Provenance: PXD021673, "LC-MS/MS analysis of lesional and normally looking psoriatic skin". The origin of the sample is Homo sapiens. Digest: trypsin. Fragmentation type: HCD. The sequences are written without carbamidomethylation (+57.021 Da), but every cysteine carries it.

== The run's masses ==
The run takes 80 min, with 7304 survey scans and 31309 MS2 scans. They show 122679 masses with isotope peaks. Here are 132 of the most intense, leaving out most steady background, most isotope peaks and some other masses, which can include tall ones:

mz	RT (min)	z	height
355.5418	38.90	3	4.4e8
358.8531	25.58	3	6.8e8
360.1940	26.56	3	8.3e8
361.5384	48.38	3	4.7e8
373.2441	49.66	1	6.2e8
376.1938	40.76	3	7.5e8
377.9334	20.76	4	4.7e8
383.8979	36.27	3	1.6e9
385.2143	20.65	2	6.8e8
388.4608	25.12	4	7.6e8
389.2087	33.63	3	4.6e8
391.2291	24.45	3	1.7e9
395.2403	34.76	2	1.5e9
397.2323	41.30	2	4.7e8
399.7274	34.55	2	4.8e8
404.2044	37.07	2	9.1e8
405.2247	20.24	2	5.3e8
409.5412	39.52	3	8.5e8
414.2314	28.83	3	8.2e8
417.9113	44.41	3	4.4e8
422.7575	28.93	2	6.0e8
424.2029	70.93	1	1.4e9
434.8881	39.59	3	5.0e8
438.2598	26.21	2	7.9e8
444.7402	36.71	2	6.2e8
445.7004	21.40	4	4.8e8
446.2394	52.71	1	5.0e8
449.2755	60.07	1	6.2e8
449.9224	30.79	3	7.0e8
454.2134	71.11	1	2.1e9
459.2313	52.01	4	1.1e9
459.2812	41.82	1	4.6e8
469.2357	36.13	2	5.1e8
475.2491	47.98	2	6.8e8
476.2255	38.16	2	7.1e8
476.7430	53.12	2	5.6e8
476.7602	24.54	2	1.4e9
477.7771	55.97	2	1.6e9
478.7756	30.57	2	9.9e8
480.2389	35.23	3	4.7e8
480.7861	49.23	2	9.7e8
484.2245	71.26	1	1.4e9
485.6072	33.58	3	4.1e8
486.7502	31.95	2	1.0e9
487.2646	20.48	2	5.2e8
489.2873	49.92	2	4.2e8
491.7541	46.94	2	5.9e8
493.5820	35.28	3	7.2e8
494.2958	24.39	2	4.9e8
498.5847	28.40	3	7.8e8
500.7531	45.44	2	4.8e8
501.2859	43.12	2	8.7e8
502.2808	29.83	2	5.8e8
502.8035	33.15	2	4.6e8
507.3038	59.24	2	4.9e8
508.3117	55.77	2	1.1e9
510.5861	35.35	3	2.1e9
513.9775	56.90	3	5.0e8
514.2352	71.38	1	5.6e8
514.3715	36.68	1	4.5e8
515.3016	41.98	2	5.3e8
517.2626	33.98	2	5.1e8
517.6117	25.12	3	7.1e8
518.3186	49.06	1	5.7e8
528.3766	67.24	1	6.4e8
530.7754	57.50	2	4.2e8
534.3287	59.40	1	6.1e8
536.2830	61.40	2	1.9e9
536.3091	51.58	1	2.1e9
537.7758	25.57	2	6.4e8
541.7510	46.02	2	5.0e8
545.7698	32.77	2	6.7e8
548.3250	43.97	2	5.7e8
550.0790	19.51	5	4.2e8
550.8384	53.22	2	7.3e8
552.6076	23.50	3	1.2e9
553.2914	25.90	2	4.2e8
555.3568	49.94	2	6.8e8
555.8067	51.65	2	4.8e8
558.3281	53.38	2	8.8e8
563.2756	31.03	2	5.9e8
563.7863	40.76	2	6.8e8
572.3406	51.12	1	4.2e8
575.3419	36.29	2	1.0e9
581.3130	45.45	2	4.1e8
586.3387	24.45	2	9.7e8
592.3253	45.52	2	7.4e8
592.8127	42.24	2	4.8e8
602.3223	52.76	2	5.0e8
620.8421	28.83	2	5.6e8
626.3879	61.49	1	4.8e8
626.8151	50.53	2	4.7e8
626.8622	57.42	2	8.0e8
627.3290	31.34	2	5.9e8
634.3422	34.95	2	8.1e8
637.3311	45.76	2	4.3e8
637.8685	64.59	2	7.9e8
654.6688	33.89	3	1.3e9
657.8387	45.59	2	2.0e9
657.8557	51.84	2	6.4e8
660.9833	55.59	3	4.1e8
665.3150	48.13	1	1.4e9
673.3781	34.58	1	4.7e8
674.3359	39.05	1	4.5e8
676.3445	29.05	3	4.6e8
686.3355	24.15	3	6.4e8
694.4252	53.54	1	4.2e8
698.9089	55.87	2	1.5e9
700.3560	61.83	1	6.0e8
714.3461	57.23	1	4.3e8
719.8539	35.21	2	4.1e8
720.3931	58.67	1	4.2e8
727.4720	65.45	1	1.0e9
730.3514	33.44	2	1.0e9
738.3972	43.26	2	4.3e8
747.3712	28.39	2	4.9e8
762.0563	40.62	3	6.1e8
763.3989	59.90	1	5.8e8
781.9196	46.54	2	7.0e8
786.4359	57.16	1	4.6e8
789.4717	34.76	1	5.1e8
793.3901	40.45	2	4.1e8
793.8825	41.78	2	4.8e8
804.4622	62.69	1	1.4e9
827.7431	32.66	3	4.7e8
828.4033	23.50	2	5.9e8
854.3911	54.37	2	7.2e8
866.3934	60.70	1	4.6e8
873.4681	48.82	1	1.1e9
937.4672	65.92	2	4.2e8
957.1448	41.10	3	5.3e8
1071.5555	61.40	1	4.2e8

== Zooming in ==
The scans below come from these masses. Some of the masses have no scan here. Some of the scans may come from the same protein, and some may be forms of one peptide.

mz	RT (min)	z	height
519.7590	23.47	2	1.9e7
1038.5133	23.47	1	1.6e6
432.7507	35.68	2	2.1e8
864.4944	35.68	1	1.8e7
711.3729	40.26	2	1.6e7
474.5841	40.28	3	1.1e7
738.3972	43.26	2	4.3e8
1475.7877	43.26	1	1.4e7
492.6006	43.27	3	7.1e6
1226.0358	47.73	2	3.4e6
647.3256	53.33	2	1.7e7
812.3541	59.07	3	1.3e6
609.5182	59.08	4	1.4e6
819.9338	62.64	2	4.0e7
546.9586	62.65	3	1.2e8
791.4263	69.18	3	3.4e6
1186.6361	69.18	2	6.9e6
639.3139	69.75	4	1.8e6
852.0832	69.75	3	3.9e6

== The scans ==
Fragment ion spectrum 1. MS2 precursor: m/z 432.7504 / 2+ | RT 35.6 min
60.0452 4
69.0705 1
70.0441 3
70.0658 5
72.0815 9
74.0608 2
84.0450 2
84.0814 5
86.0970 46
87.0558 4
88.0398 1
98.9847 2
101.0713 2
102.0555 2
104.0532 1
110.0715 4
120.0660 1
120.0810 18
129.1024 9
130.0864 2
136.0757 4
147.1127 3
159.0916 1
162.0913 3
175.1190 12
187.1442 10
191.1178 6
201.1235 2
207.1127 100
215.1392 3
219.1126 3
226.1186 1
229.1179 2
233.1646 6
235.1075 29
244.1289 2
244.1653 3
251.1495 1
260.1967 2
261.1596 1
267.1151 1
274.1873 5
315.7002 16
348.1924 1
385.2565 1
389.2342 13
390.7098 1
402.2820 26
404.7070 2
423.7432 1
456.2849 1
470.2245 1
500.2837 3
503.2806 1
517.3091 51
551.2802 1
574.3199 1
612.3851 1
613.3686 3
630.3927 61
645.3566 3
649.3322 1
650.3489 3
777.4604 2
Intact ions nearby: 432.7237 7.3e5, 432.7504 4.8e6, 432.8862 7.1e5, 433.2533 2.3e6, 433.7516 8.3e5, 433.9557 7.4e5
Labelled peaks: 175.1190 (y1); 274.1873 (y2); 402.2820 (y3); 517.3091 (y4); 630.3927 (y5); 315.7002 (y5(2+)); 777.4604 (y6); 389.2342 (y6(2+)); 235.1075 (b2); 348.1924 (b3); 385.2565 (y3-NH3); 500.2837 (y4-NH3); 612.3851 (y5-H2O); 613.3686 (y5-NH3); 60.0452 (a1); 207.1127 (a2); 423.7432 (p-H2O(2+)); 201.1235 (internal-ID-CO); 229.1179 (internal-ID); 233.1646 (internal-FI-CO); 244.1289 (internal-DK); 261.1596 (internal-FI); 456.2849 (internal-IDKV); 72.0815 (Imm-V); 84.0814 (Imm-K-NH3); 86.0970 (Imm-L/I); 88.0398 (Imm-D); 120.0810 (Imm-F)
Putative peptide: SFIDKVR
How sure: 0.99

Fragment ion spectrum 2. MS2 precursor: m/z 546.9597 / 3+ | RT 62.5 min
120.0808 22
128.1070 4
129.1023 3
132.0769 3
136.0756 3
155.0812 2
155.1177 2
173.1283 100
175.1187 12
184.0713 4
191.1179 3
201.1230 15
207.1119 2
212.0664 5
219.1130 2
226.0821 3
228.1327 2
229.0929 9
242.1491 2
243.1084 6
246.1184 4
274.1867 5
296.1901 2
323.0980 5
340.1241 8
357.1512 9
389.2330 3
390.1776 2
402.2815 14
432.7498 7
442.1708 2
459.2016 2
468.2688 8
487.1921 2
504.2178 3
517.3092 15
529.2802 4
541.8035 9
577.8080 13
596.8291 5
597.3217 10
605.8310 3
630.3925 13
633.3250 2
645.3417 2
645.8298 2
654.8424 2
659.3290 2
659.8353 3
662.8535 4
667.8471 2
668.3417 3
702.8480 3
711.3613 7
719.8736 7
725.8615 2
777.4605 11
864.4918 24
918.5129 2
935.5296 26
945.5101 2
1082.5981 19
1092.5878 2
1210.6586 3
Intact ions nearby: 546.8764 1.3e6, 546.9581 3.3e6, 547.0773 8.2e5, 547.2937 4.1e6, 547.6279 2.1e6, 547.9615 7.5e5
Relative to scan 1, the neutral mass is about 774.37 Da heavier. Recurring here: that scan's y1, y2, y3, y4, y5, y6 and y6(2+).
Labelled peaks: 175.1187 (y1); 274.1867 (y2); 402.2815 (y3); 517.3092 (y4); 630.3925 (y5); 777.4605 (y6); 389.2330 (y6(2+)); 864.4918 (y7); 432.7498 (y7(2+)); 935.5296 (y8); 468.2688 (y8(2+)); 1082.5981 (y9); 541.8035 (y9(2+)); 1210.6586 (y10); 605.8310 (y10(2+)); 662.8535 (y11(2+)); 719.8736 (y12(2+)); 201.1230 (b2); 596.8291 (y10-H2O(2+)); 597.3217 (y10-NH3(2+)); 711.3613 (y12-NH3(2+)); 173.1283 (a2); 191.1179 (internal-FA-CO); 219.1130 (internal-FA); 228.1327 (internal-LN); 229.0929 (internal-NN); 243.1084 (internal-NQ); 357.1512 (internal-NNQ); 390.1776 (internal-NQF); 504.2178 (internal-NNQF); 120.0808 (Imm-F)
Putative peptide: SLNNQFASFIDKVR
How sure: 0.99

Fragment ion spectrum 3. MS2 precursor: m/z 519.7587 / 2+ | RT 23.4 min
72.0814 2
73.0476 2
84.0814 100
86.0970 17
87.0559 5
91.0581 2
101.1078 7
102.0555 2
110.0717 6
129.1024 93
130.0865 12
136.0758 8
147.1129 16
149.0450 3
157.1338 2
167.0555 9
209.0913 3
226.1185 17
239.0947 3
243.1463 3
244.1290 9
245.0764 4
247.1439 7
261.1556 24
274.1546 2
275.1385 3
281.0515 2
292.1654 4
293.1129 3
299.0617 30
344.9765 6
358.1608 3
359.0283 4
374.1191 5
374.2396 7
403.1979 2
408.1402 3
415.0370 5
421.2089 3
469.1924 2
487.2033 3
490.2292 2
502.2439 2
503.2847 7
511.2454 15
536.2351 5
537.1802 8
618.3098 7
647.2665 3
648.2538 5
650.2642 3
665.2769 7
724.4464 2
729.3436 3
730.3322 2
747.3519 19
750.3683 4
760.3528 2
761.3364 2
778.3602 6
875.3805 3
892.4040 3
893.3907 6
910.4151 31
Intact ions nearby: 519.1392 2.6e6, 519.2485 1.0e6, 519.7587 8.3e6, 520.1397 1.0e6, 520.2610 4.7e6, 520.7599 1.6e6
Labelled peaks: 147.1129 (y1); 261.1556 (y2); 374.2396 (y3); 503.2847 (y4); 618.3098 (y5); 747.3519 (y6); 910.4151 (y7); 292.1654 (b2); 421.2089 (b3); 536.2351 (b4); 665.2769 (b5); 778.3602 (b6); 892.4040 (b7); 129.1024 (y1-H2O); 130.0865 (y1-NH3); 243.1463 (y2-H2O); 244.1290 (y2-NH3); 729.3436 (y6-H2O); 730.3322 (y6-NH3); 893.3907 (y7-NH3); 274.1546 (b2-H2O); 275.1385 (b2-NH3); 403.1979 (b3-H2O); 647.2665 (b5-H2O); 648.2538 (b5-NH3); 760.3528 (b6-H2O); 761.3364 (b6-NH3); 875.3805 (b7-NH3); 101.1078 (a1); 750.3683 (a6); 511.2454 (p-NH3(2+)); 245.0764 (internal-ED); 293.1129 (internal-YE); 358.1608 (internal-DEI); 374.1191 (internal-EDE); 408.1402 (internal-YED); 487.2033 (internal-EDEI); 537.1802 (internal-YEDE); 84.0814 (Imm-K-NH3); 86.0970 (Imm-L/I); 87.0559 (Imm-N); 102.0555 (Imm-E); 136.0758 (Imm-Y)
Putative peptide: KYEDEINK
How sure: 0.99

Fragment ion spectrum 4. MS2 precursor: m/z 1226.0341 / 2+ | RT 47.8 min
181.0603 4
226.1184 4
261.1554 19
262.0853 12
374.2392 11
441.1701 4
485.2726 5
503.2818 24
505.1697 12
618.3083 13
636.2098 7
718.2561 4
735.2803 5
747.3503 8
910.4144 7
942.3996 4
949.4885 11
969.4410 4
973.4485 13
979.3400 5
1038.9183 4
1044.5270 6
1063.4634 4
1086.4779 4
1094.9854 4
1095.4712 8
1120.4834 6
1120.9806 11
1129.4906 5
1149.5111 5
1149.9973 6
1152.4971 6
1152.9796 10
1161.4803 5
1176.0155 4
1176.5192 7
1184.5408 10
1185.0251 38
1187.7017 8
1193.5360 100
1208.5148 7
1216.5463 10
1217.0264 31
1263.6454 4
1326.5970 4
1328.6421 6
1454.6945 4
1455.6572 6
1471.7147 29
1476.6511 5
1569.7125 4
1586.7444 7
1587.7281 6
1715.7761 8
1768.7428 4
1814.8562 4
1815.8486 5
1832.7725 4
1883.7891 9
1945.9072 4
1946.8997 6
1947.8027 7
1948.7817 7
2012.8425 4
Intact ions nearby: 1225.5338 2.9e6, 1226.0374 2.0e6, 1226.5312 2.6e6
Labelled peaks: 261.1554 (y2); 374.2392 (y3); 503.2818 (y4); 618.3083 (y5); 747.3503 (y6); 910.4144 (y7); 1471.7147 (y11); 1586.7444 (y12); 1715.7761 (y13); 1814.8562 (y14); 1945.9072 (y15); 973.4485 (y15(2+)); 1094.9854 (y17(2+)); 262.0853 (b2); 505.1697 (b4); 636.2098 (b5); 735.2803 (b6); 979.3400 (b8); 1832.7725 (b14); 1947.8027 (b15); 1038.9183 (b16(2+)); 485.2726 (y4-H2O); 1454.6945 (y11-NH3); 1569.7125 (y12-NH3); 1086.4779 (y17-NH3(2+)); 441.1701 (b4-CH4SO); 718.2561 (b6-NH3); 1476.6511 (b12-CH4SO); 1883.7891 (b15-CH4SO); 1193.5360 (p-CH4SO(2+)); 1217.0264 (p-NH3(2+)); 1815.8486 (y14 13C); 1946.8997 (y15 13C)
Putative peptide: NM(+15.99)QDMVEDYRNKYEDEINK with an M+1 precursor
How sure: 0.99

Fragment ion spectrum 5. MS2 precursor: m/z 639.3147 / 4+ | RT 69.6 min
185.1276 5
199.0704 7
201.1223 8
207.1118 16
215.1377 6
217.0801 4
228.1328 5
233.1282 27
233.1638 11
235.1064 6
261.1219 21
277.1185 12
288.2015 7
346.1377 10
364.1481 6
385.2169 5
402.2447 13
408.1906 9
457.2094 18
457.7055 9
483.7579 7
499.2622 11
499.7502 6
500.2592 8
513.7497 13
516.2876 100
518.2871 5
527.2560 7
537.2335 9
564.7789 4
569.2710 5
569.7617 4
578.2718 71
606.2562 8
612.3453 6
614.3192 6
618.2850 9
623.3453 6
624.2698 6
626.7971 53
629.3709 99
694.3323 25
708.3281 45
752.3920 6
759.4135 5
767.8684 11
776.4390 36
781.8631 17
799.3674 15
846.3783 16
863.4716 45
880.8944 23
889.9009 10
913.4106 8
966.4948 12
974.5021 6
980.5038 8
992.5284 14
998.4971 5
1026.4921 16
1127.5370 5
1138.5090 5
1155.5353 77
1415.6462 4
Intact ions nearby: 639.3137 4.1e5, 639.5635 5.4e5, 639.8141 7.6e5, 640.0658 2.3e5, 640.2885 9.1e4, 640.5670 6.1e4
Labelled peaks: 288.2015 (y2); 402.2447 (y3); 516.2876 (y4); 629.3709 (y5); 776.4390 (y6); 863.4716 (y7); 217.0801 (b2); 799.3674 (b7); 913.4106 (b8); 457.2094 (b8(2+)); 1026.4921 (b9); 513.7497 (b9(2+)); 1155.5353 (b10); 578.2718 (b10(2+)); 626.7971 (b11(2+)); 1415.6462 (b12); 708.3281 (b12(2+)); 781.8631 (b13(2+)); 846.3783 (b14(2+)); 889.9009 (b15(2+)); 385.2169 (y3-NH3); 499.2622 (y4-NH3); 612.3453 (y5-NH3); 759.4135 (y6-NH3); 974.5021 (y8-H2O); 199.0704 (b2-H2O); 1138.5090 (b10-NH3); 569.2710 (b10-H2O(2+)); 569.7617 (b10-NH3(2+)); 618.2850 (b11-NH3(2+)); 880.8944 (b15-H2O(2+)); 998.4971 (a9); 1127.5370 (a10); 207.1118 (internal-SF-CO); 228.1328 (internal-NL); 233.1282 (internal-PY-CO); 235.1064 (internal-SF); 261.1219 (internal-PY); 277.1185 (internal-FE); 346.1377 (internal-FES-H2O); 364.1481 (internal-FES); 408.1906 (internal-PYF); 537.2335 (internal-EPYF)
Putative peptide: DTSTRTHNLEPYFESFINNLR
How sure: 0.99

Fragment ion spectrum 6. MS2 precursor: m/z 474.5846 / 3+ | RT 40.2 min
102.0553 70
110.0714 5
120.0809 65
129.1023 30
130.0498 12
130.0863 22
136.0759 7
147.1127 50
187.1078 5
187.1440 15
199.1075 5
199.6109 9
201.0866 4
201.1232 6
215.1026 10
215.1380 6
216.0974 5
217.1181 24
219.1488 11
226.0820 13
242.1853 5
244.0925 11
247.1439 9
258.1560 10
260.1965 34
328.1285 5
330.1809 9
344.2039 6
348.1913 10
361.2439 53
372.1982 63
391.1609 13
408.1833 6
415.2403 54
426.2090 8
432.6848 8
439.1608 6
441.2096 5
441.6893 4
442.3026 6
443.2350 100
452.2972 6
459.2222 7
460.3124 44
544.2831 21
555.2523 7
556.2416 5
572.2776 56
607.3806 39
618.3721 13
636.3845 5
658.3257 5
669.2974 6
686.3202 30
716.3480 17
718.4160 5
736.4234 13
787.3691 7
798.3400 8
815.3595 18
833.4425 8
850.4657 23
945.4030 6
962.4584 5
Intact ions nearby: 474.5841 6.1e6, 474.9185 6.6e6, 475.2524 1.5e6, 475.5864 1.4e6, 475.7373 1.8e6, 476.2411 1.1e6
Labelled peaks: 147.1127 (y1); 260.1965 (y2); 361.2439 (y3); 460.3124 (y4); 607.3806 (y5); 736.4234 (y6); 850.4657 (y7); 258.1560 (b2); 372.1982 (b3); 443.2350 (b4); 572.2776 (b5); 686.3202 (b6); 815.3595 (b7); 408.1833 (b7(2+)); 129.1023 (y1-H2O); 130.0863 (y1-NH3); 242.1853 (y2-H2O); 442.3026 (y4-H2O); 718.4160 (y6-H2O); 833.4425 (y7-NH3); 426.2090 (b4-NH3); 555.2523 (b5-NH3); 669.2974 (b6-NH3); 798.3400 (b7-NH3); 945.4030 (b8-NH3); 344.2039 (a3); 415.2403 (a4); 544.2831 (a5); 658.3257 (a6); 787.3691 (a7); 187.1440 (internal-TI-CO); 201.0866 (internal-AE); 201.1232 (internal-VT); 215.1380 (internal-TI); 216.0974 (internal-TN); 219.1488 (internal-FV-CO); 226.0820 (internal-EN-H2O); 244.0925 (internal-EN); 247.1439 (internal-FV); 330.1809 (internal-FVT-H2O); 348.1913 (internal-FVT); 391.1609 (internal-NEF); 102.0553 (Imm-E); 120.0809 (Imm-F)
Putative peptide: RTNAENEFVTIK
How sure: 0.99

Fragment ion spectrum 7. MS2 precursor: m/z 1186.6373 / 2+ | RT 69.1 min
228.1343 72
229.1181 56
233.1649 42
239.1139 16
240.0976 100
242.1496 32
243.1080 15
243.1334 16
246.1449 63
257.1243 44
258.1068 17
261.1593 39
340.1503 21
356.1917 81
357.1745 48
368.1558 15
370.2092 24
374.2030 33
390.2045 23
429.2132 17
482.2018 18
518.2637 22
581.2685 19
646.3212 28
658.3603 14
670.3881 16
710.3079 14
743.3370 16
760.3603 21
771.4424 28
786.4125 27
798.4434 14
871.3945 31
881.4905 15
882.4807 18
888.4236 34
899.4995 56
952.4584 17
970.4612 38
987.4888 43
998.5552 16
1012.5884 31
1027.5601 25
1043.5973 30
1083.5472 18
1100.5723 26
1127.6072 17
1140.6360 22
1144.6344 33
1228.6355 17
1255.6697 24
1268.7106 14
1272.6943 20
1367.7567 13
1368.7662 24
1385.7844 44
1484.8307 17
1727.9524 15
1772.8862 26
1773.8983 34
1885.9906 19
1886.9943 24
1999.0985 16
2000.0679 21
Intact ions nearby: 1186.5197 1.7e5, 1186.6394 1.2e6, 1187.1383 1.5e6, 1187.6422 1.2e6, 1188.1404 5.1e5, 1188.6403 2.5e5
Labelled peaks: 246.1449 (y2); 374.2030 (y3); 1043.5973 (y8); 1144.6344 (y9); 1272.6943 (y10); 1385.7844 (y11); 1484.8307 (y12); 261.1593 (b2); 390.2045 (b3); 518.2637 (b4); 646.3212 (b5); 760.3603 (b6); 888.4236 (b7); 987.4888 (b8); 1100.5723 (b9); 1228.6355 (b10); 1772.8862 (b14); 1885.9906 (b15); 1999.0985 (b16); 228.1343 (y2-H2O); 229.1181 (y2-NH3); 356.1917 (y3-H2O); 357.1745 (y3-NH3); 1127.6072 (y9-NH3); 1255.6697 (y10-NH3); 1367.7567 (y11-H2O); 1368.7662 (y11-NH3); 798.4434 (y13-NH3(2+)); 743.3370 (b6-NH3); 871.3945 (b7-NH3); 970.4612 (b8-NH3); 1083.5472 (b9-NH3); 233.1649 (a2); 240.0976 (internal-EQ-H2O); 242.1496 (internal-LQ); 243.1080 (internal-QN); 243.1334 (internal-LE); 257.1243 (internal-QQ); 258.1068 (internal-EQ); 370.2092 (internal-LQQ); 429.2132 (internal-WEL); 1773.8983 (b14 13C); 1886.9943 (b15 13C)
Putative peptide: FLEQQNQVLQTKWELLQQV
How sure: 0.99

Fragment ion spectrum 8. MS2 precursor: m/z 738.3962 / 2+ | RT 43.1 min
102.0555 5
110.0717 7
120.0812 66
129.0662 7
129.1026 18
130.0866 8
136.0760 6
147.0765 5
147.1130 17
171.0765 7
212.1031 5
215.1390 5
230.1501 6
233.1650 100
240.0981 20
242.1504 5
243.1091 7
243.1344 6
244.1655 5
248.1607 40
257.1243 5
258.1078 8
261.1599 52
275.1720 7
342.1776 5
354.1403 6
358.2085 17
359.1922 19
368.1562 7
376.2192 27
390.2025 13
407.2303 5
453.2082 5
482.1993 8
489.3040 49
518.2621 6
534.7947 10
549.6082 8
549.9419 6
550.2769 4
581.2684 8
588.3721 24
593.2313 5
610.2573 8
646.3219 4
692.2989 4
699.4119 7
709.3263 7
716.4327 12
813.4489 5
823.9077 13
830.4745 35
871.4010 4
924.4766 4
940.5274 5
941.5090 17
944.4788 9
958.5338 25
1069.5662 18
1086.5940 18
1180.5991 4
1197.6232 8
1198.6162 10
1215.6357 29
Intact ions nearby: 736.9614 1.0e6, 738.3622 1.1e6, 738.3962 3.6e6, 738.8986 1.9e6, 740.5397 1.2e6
Relative to scan 7, the neutral mass is about 896.48 Da lighter. Recurring here: that scan's b2, b3, b4 and b5. Shifted by that mass: that scan's y8 to 147.1130 (y1 here), y10 to 376.2192 (y3 here), y11 to 489.3040 (y4 here).
Labelled peaks: 147.1130 (y1); 248.1607 (y2); 376.2192 (y3); 489.3040 (y4); 588.3721 (y5); 716.4327 (y6); 830.4745 (y7); 958.5338 (y8); 1086.5940 (y9); 1215.6357 (y10); 261.1599 (b2); 390.2025 (b3); 518.2621 (b4); 646.3219 (b5); 129.1026 (y1-H2O); 130.0866 (y1-NH3); 230.1501 (y2-H2O); 358.2085 (y3-H2O); 359.1922 (y3-NH3); 813.4489 (y7-NH3); 407.2303 (y7-NH3(2+)); 940.5274 (y8-H2O); 941.5090 (y8-NH3); 1069.5662 (y9-NH3); 534.7947 (y9-H2O(2+)); 1197.6232 (y10-H2O); 1198.6162 (y10-NH3); 871.4010 (b7-NH3); 233.1650 (a2); 215.1390 (internal-LE-CO); 240.0981 (internal-EQ-H2O); 242.1504 (internal-LQ); 243.1091 (internal-QN); 243.1344 (internal-LE); 257.1243 (internal-QQ); 258.1078 (internal-EQ); 342.1776 (internal-NQV); 102.0555 (Imm-E); 120.0812 (Imm-F)
Putative peptide: FLEQQNQVLQTK
How sure: 0.99

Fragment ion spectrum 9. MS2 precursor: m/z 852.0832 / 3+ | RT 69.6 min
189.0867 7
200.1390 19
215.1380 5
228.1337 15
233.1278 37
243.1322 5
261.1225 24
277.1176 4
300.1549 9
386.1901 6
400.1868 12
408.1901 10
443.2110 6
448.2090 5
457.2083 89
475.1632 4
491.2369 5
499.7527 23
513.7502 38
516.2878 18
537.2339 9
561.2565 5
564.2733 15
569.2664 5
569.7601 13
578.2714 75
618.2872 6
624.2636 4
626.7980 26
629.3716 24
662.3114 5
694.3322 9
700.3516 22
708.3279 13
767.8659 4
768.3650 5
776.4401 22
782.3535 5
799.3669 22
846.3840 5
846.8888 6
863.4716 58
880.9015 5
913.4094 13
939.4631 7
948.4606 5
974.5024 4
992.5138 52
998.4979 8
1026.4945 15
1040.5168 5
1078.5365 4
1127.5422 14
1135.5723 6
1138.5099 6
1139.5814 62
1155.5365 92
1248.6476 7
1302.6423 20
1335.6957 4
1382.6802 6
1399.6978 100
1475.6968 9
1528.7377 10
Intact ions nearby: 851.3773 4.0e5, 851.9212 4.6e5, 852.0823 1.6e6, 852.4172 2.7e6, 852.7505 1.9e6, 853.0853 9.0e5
The same neutral mass as scan 5, in a different charge state and at about the same time. The peaks in common include that scan's b10(2+), b11(2+), b12(2+), b14(2+), y4, y5, y6 and y7.
Labelled peaks: 516.2878 (y4); 629.3716 (y5); 776.4401 (y6); 863.4716 (y7); 992.5138 (y8); 1139.5814 (y9); 1302.6423 (y10); 1399.6978 (y11); 700.3516 (y11(2+)); 1528.7377 (y12); 561.2565 (b5); 662.3114 (b6); 799.3669 (b7); 400.1868 (b7(2+)); 913.4094 (b8); 457.2083 (b8(2+)); 1026.4945 (b9); 513.7502 (b9(2+)); 1155.5365 (b10); 578.2714 (b10(2+)); 626.7980 (b11(2+)); 708.3279 (b12(2+)); 846.3840 (b14(2+)); 974.5024 (y8-H2O); 1382.6802 (y11-NH3); 1138.5099 (b10-NH3); 569.2664 (b10-H2O(2+)); 569.7601 (b10-NH3(2+)); 618.2872 (b11-NH3(2+)); 880.9015 (b15-H2O(2+)); 189.0867 (a2); 998.4979 (a9); 1127.5422 (a10); 200.1390 (internal-NL-CO); 215.1380 (internal-LE-CO); 228.1337 (internal-NL); 233.1278 (internal-PY-CO); 243.1322 (internal-LE); 261.1225 (internal-PY); 277.1176 (internal-FE); 408.1901 (internal-PYF); 537.2339 (internal-EPYF); 624.2636 (internal-PYFES); 846.8888 (b14(2+) 13C)
Putative peptide: DTSTRTHNLEPYFESFINNLR
How sure: 0.99

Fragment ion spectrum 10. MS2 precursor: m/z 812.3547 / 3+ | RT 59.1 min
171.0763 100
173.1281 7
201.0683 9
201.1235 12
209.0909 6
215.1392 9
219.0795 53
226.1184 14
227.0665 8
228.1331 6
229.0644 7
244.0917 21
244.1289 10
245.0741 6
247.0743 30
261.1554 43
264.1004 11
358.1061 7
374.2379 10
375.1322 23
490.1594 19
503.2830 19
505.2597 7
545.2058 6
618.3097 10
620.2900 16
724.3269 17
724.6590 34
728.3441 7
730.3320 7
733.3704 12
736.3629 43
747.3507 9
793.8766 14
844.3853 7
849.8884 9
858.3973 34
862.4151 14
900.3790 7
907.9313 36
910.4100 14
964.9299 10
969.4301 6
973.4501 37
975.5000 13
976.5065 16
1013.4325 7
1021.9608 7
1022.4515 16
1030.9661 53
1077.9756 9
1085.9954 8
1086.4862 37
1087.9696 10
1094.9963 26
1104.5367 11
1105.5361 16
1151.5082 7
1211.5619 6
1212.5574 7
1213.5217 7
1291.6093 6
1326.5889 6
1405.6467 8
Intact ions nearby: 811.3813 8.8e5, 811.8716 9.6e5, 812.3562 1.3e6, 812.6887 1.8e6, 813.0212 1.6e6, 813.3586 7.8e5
Compared with scan 3, the neutral mass is about 1396.54 Da heavier. The peaks in common include that scan's y2, y3, y4, y5, y6 and y7.
Labelled peaks: 261.1554 (y2); 374.2379 (y3); 503.2830 (y4); 618.3097 (y5); 747.3507 (y6); 910.4100 (y7); 736.3629 (y11(2+)); 793.8766 (y12(2+)); 858.3973 (y13(2+)); 907.9313 (y14(2+)); 973.4501 (y15(2+)); 1030.9661 (y16(2+)); 1094.9963 (y17(2+)); 247.0743 (b2); 375.1322 (b3); 490.1594 (b4); 244.1289 (y2-NH3); 730.3320 (y6-NH3); 849.8884 (y13-NH3(2+)); 964.9299 (y15-NH3(2+)); 1021.9608 (y16-H2O(2+)); 1022.4515 (y16-NH3(2+)); 1085.9954 (y17-H2O(2+)); 1086.4862 (y17-NH3(2+)); 1151.5082 (y18-H2O(2+)); 229.0644 (b2-H2O); 358.1061 (b3-NH3); 900.3790 (b14-H2O(2+)); 219.0795 (a2); 228.1331 (internal-IN); 244.0917 (internal-QD)
Putative peptide: N(+0.98)MQDMVEDYRNKYEDEINK
How sure: 0.98

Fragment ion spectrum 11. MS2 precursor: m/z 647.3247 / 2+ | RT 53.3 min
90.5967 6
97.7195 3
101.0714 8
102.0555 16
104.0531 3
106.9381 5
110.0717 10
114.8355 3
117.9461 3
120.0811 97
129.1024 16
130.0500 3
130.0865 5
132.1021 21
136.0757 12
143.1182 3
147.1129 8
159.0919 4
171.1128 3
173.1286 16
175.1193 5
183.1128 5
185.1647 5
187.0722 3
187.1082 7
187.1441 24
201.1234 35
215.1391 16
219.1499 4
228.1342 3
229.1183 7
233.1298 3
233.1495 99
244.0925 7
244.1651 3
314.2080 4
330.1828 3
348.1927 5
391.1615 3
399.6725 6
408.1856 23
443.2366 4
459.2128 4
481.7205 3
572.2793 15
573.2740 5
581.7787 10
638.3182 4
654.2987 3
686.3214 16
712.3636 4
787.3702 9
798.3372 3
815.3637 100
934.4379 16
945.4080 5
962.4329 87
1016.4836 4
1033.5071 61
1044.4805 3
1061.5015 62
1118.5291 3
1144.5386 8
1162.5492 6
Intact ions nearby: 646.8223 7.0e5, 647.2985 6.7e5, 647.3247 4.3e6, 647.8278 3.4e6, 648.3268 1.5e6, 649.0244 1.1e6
Against scan 6, the neutral mass is about 128.10 Da lighter. Recurring here: that scan's b4, b5, b6, b7 and b7(2+). Moved by the same mass: that scan's y2 to 132.1021 (y1 here), y3 to 233.1495 (y2 here).
Labelled peaks: 132.1021 (y1); 233.1495 (y2); 443.2366 (b4); 572.2793 (b5); 686.3214 (b6); 815.3637 (b7); 408.1856 (b7(2+)); 962.4329 (b8); 481.7205 (b8(2+)); 1061.5015 (b9); 1162.5492 (b10); 581.7787 (b10(2+)); 215.1391 (y2-H2O); 314.2080 (y3-H2O); 798.3372 (b7-NH3); 399.6725 (b7-NH3(2+)); 945.4080 (b8-NH3); 1044.4805 (b9-NH3); 1144.5386 (b10-H2O); 787.3702 (a7); 934.4379 (a8); 1033.5071 (a9); 638.3182 (p-H2O(2+)); 173.1286 (internal-VT-CO); 183.1128 (internal-VT-H2O); 201.1234 (internal-VT); 244.0925 (internal-EN); 330.1828 (internal-FVT-H2O); 348.1927 (internal-FVT); 391.1615 (internal-NEF); 102.0555 (Imm-E); 120.0811 (Imm-F)
Putative peptide: RTNAENEFVTI
How sure: 0.99

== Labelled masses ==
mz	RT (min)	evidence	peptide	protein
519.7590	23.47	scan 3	KYEDEINK	KRT1 (or a close relative)
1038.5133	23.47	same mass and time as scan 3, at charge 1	KYEDEINK	KRT1 (or a close relative)
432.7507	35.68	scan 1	SFIDKVR	KRT1 (or a close relative)
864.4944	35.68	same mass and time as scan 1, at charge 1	SFIDKVR	KRT1 (or a close relative)
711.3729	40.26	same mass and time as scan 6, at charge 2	RTNAENEFVTIK	KRT1 (or a close relative)
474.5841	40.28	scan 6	RTNAENEFVTIK	KRT1 (or a close relative)
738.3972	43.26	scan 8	FLEQQNQVLQTK	KRT1 (or a close relative)
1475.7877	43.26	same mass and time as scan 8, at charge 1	FLEQQNQVLQTK	KRT1 (or a close relative)
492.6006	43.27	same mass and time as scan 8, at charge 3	FLEQQNQVLQTK	KRT1 (or a close relative)
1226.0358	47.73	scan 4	NM(+15.99)QDMVEDYRNKYEDEINK with an M+1 precursor	KRT1 (or a close relative)
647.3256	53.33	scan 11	RTNAENEFVTI	KRT1 (or a close relative)
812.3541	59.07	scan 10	N(+0.98)MQDMVEDYRNKYEDEINK	KRT1 (or a close relative)
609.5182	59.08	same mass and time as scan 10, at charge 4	N(+0.98)MQDMVEDYRNKYEDEINK	KRT1 (or a close relative)
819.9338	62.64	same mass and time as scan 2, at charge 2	SLNNQFASFIDKVR	KRT1 (or a close relative)
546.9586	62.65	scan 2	SLNNQFASFIDKVR	KRT1 (or a close relative)
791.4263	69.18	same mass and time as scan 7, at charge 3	FLEQQNQVLQTKWELLQQV	KRT1 (or a close relative)
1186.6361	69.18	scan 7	FLEQQNQVLQTKWELLQQV	KRT1 (or a close relative)
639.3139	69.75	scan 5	DTSTRTHNLEPYFESFINNLR	KRT1 (or a close relative)
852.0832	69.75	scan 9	DTSTRTHNLEPYFESFINNLR	KRT1 (or a close relative)

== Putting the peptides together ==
- Scans 1, 2, 3, 4, 5, 6, 7, 8, 9, 10 and 11: 9 peptides of Keratin, type II cytoskeletal 1 (KRT1, P04264). These scans cover residues 186-239 and 258-288 of its 644 residues. 4 of the peptides could also come from a close relative.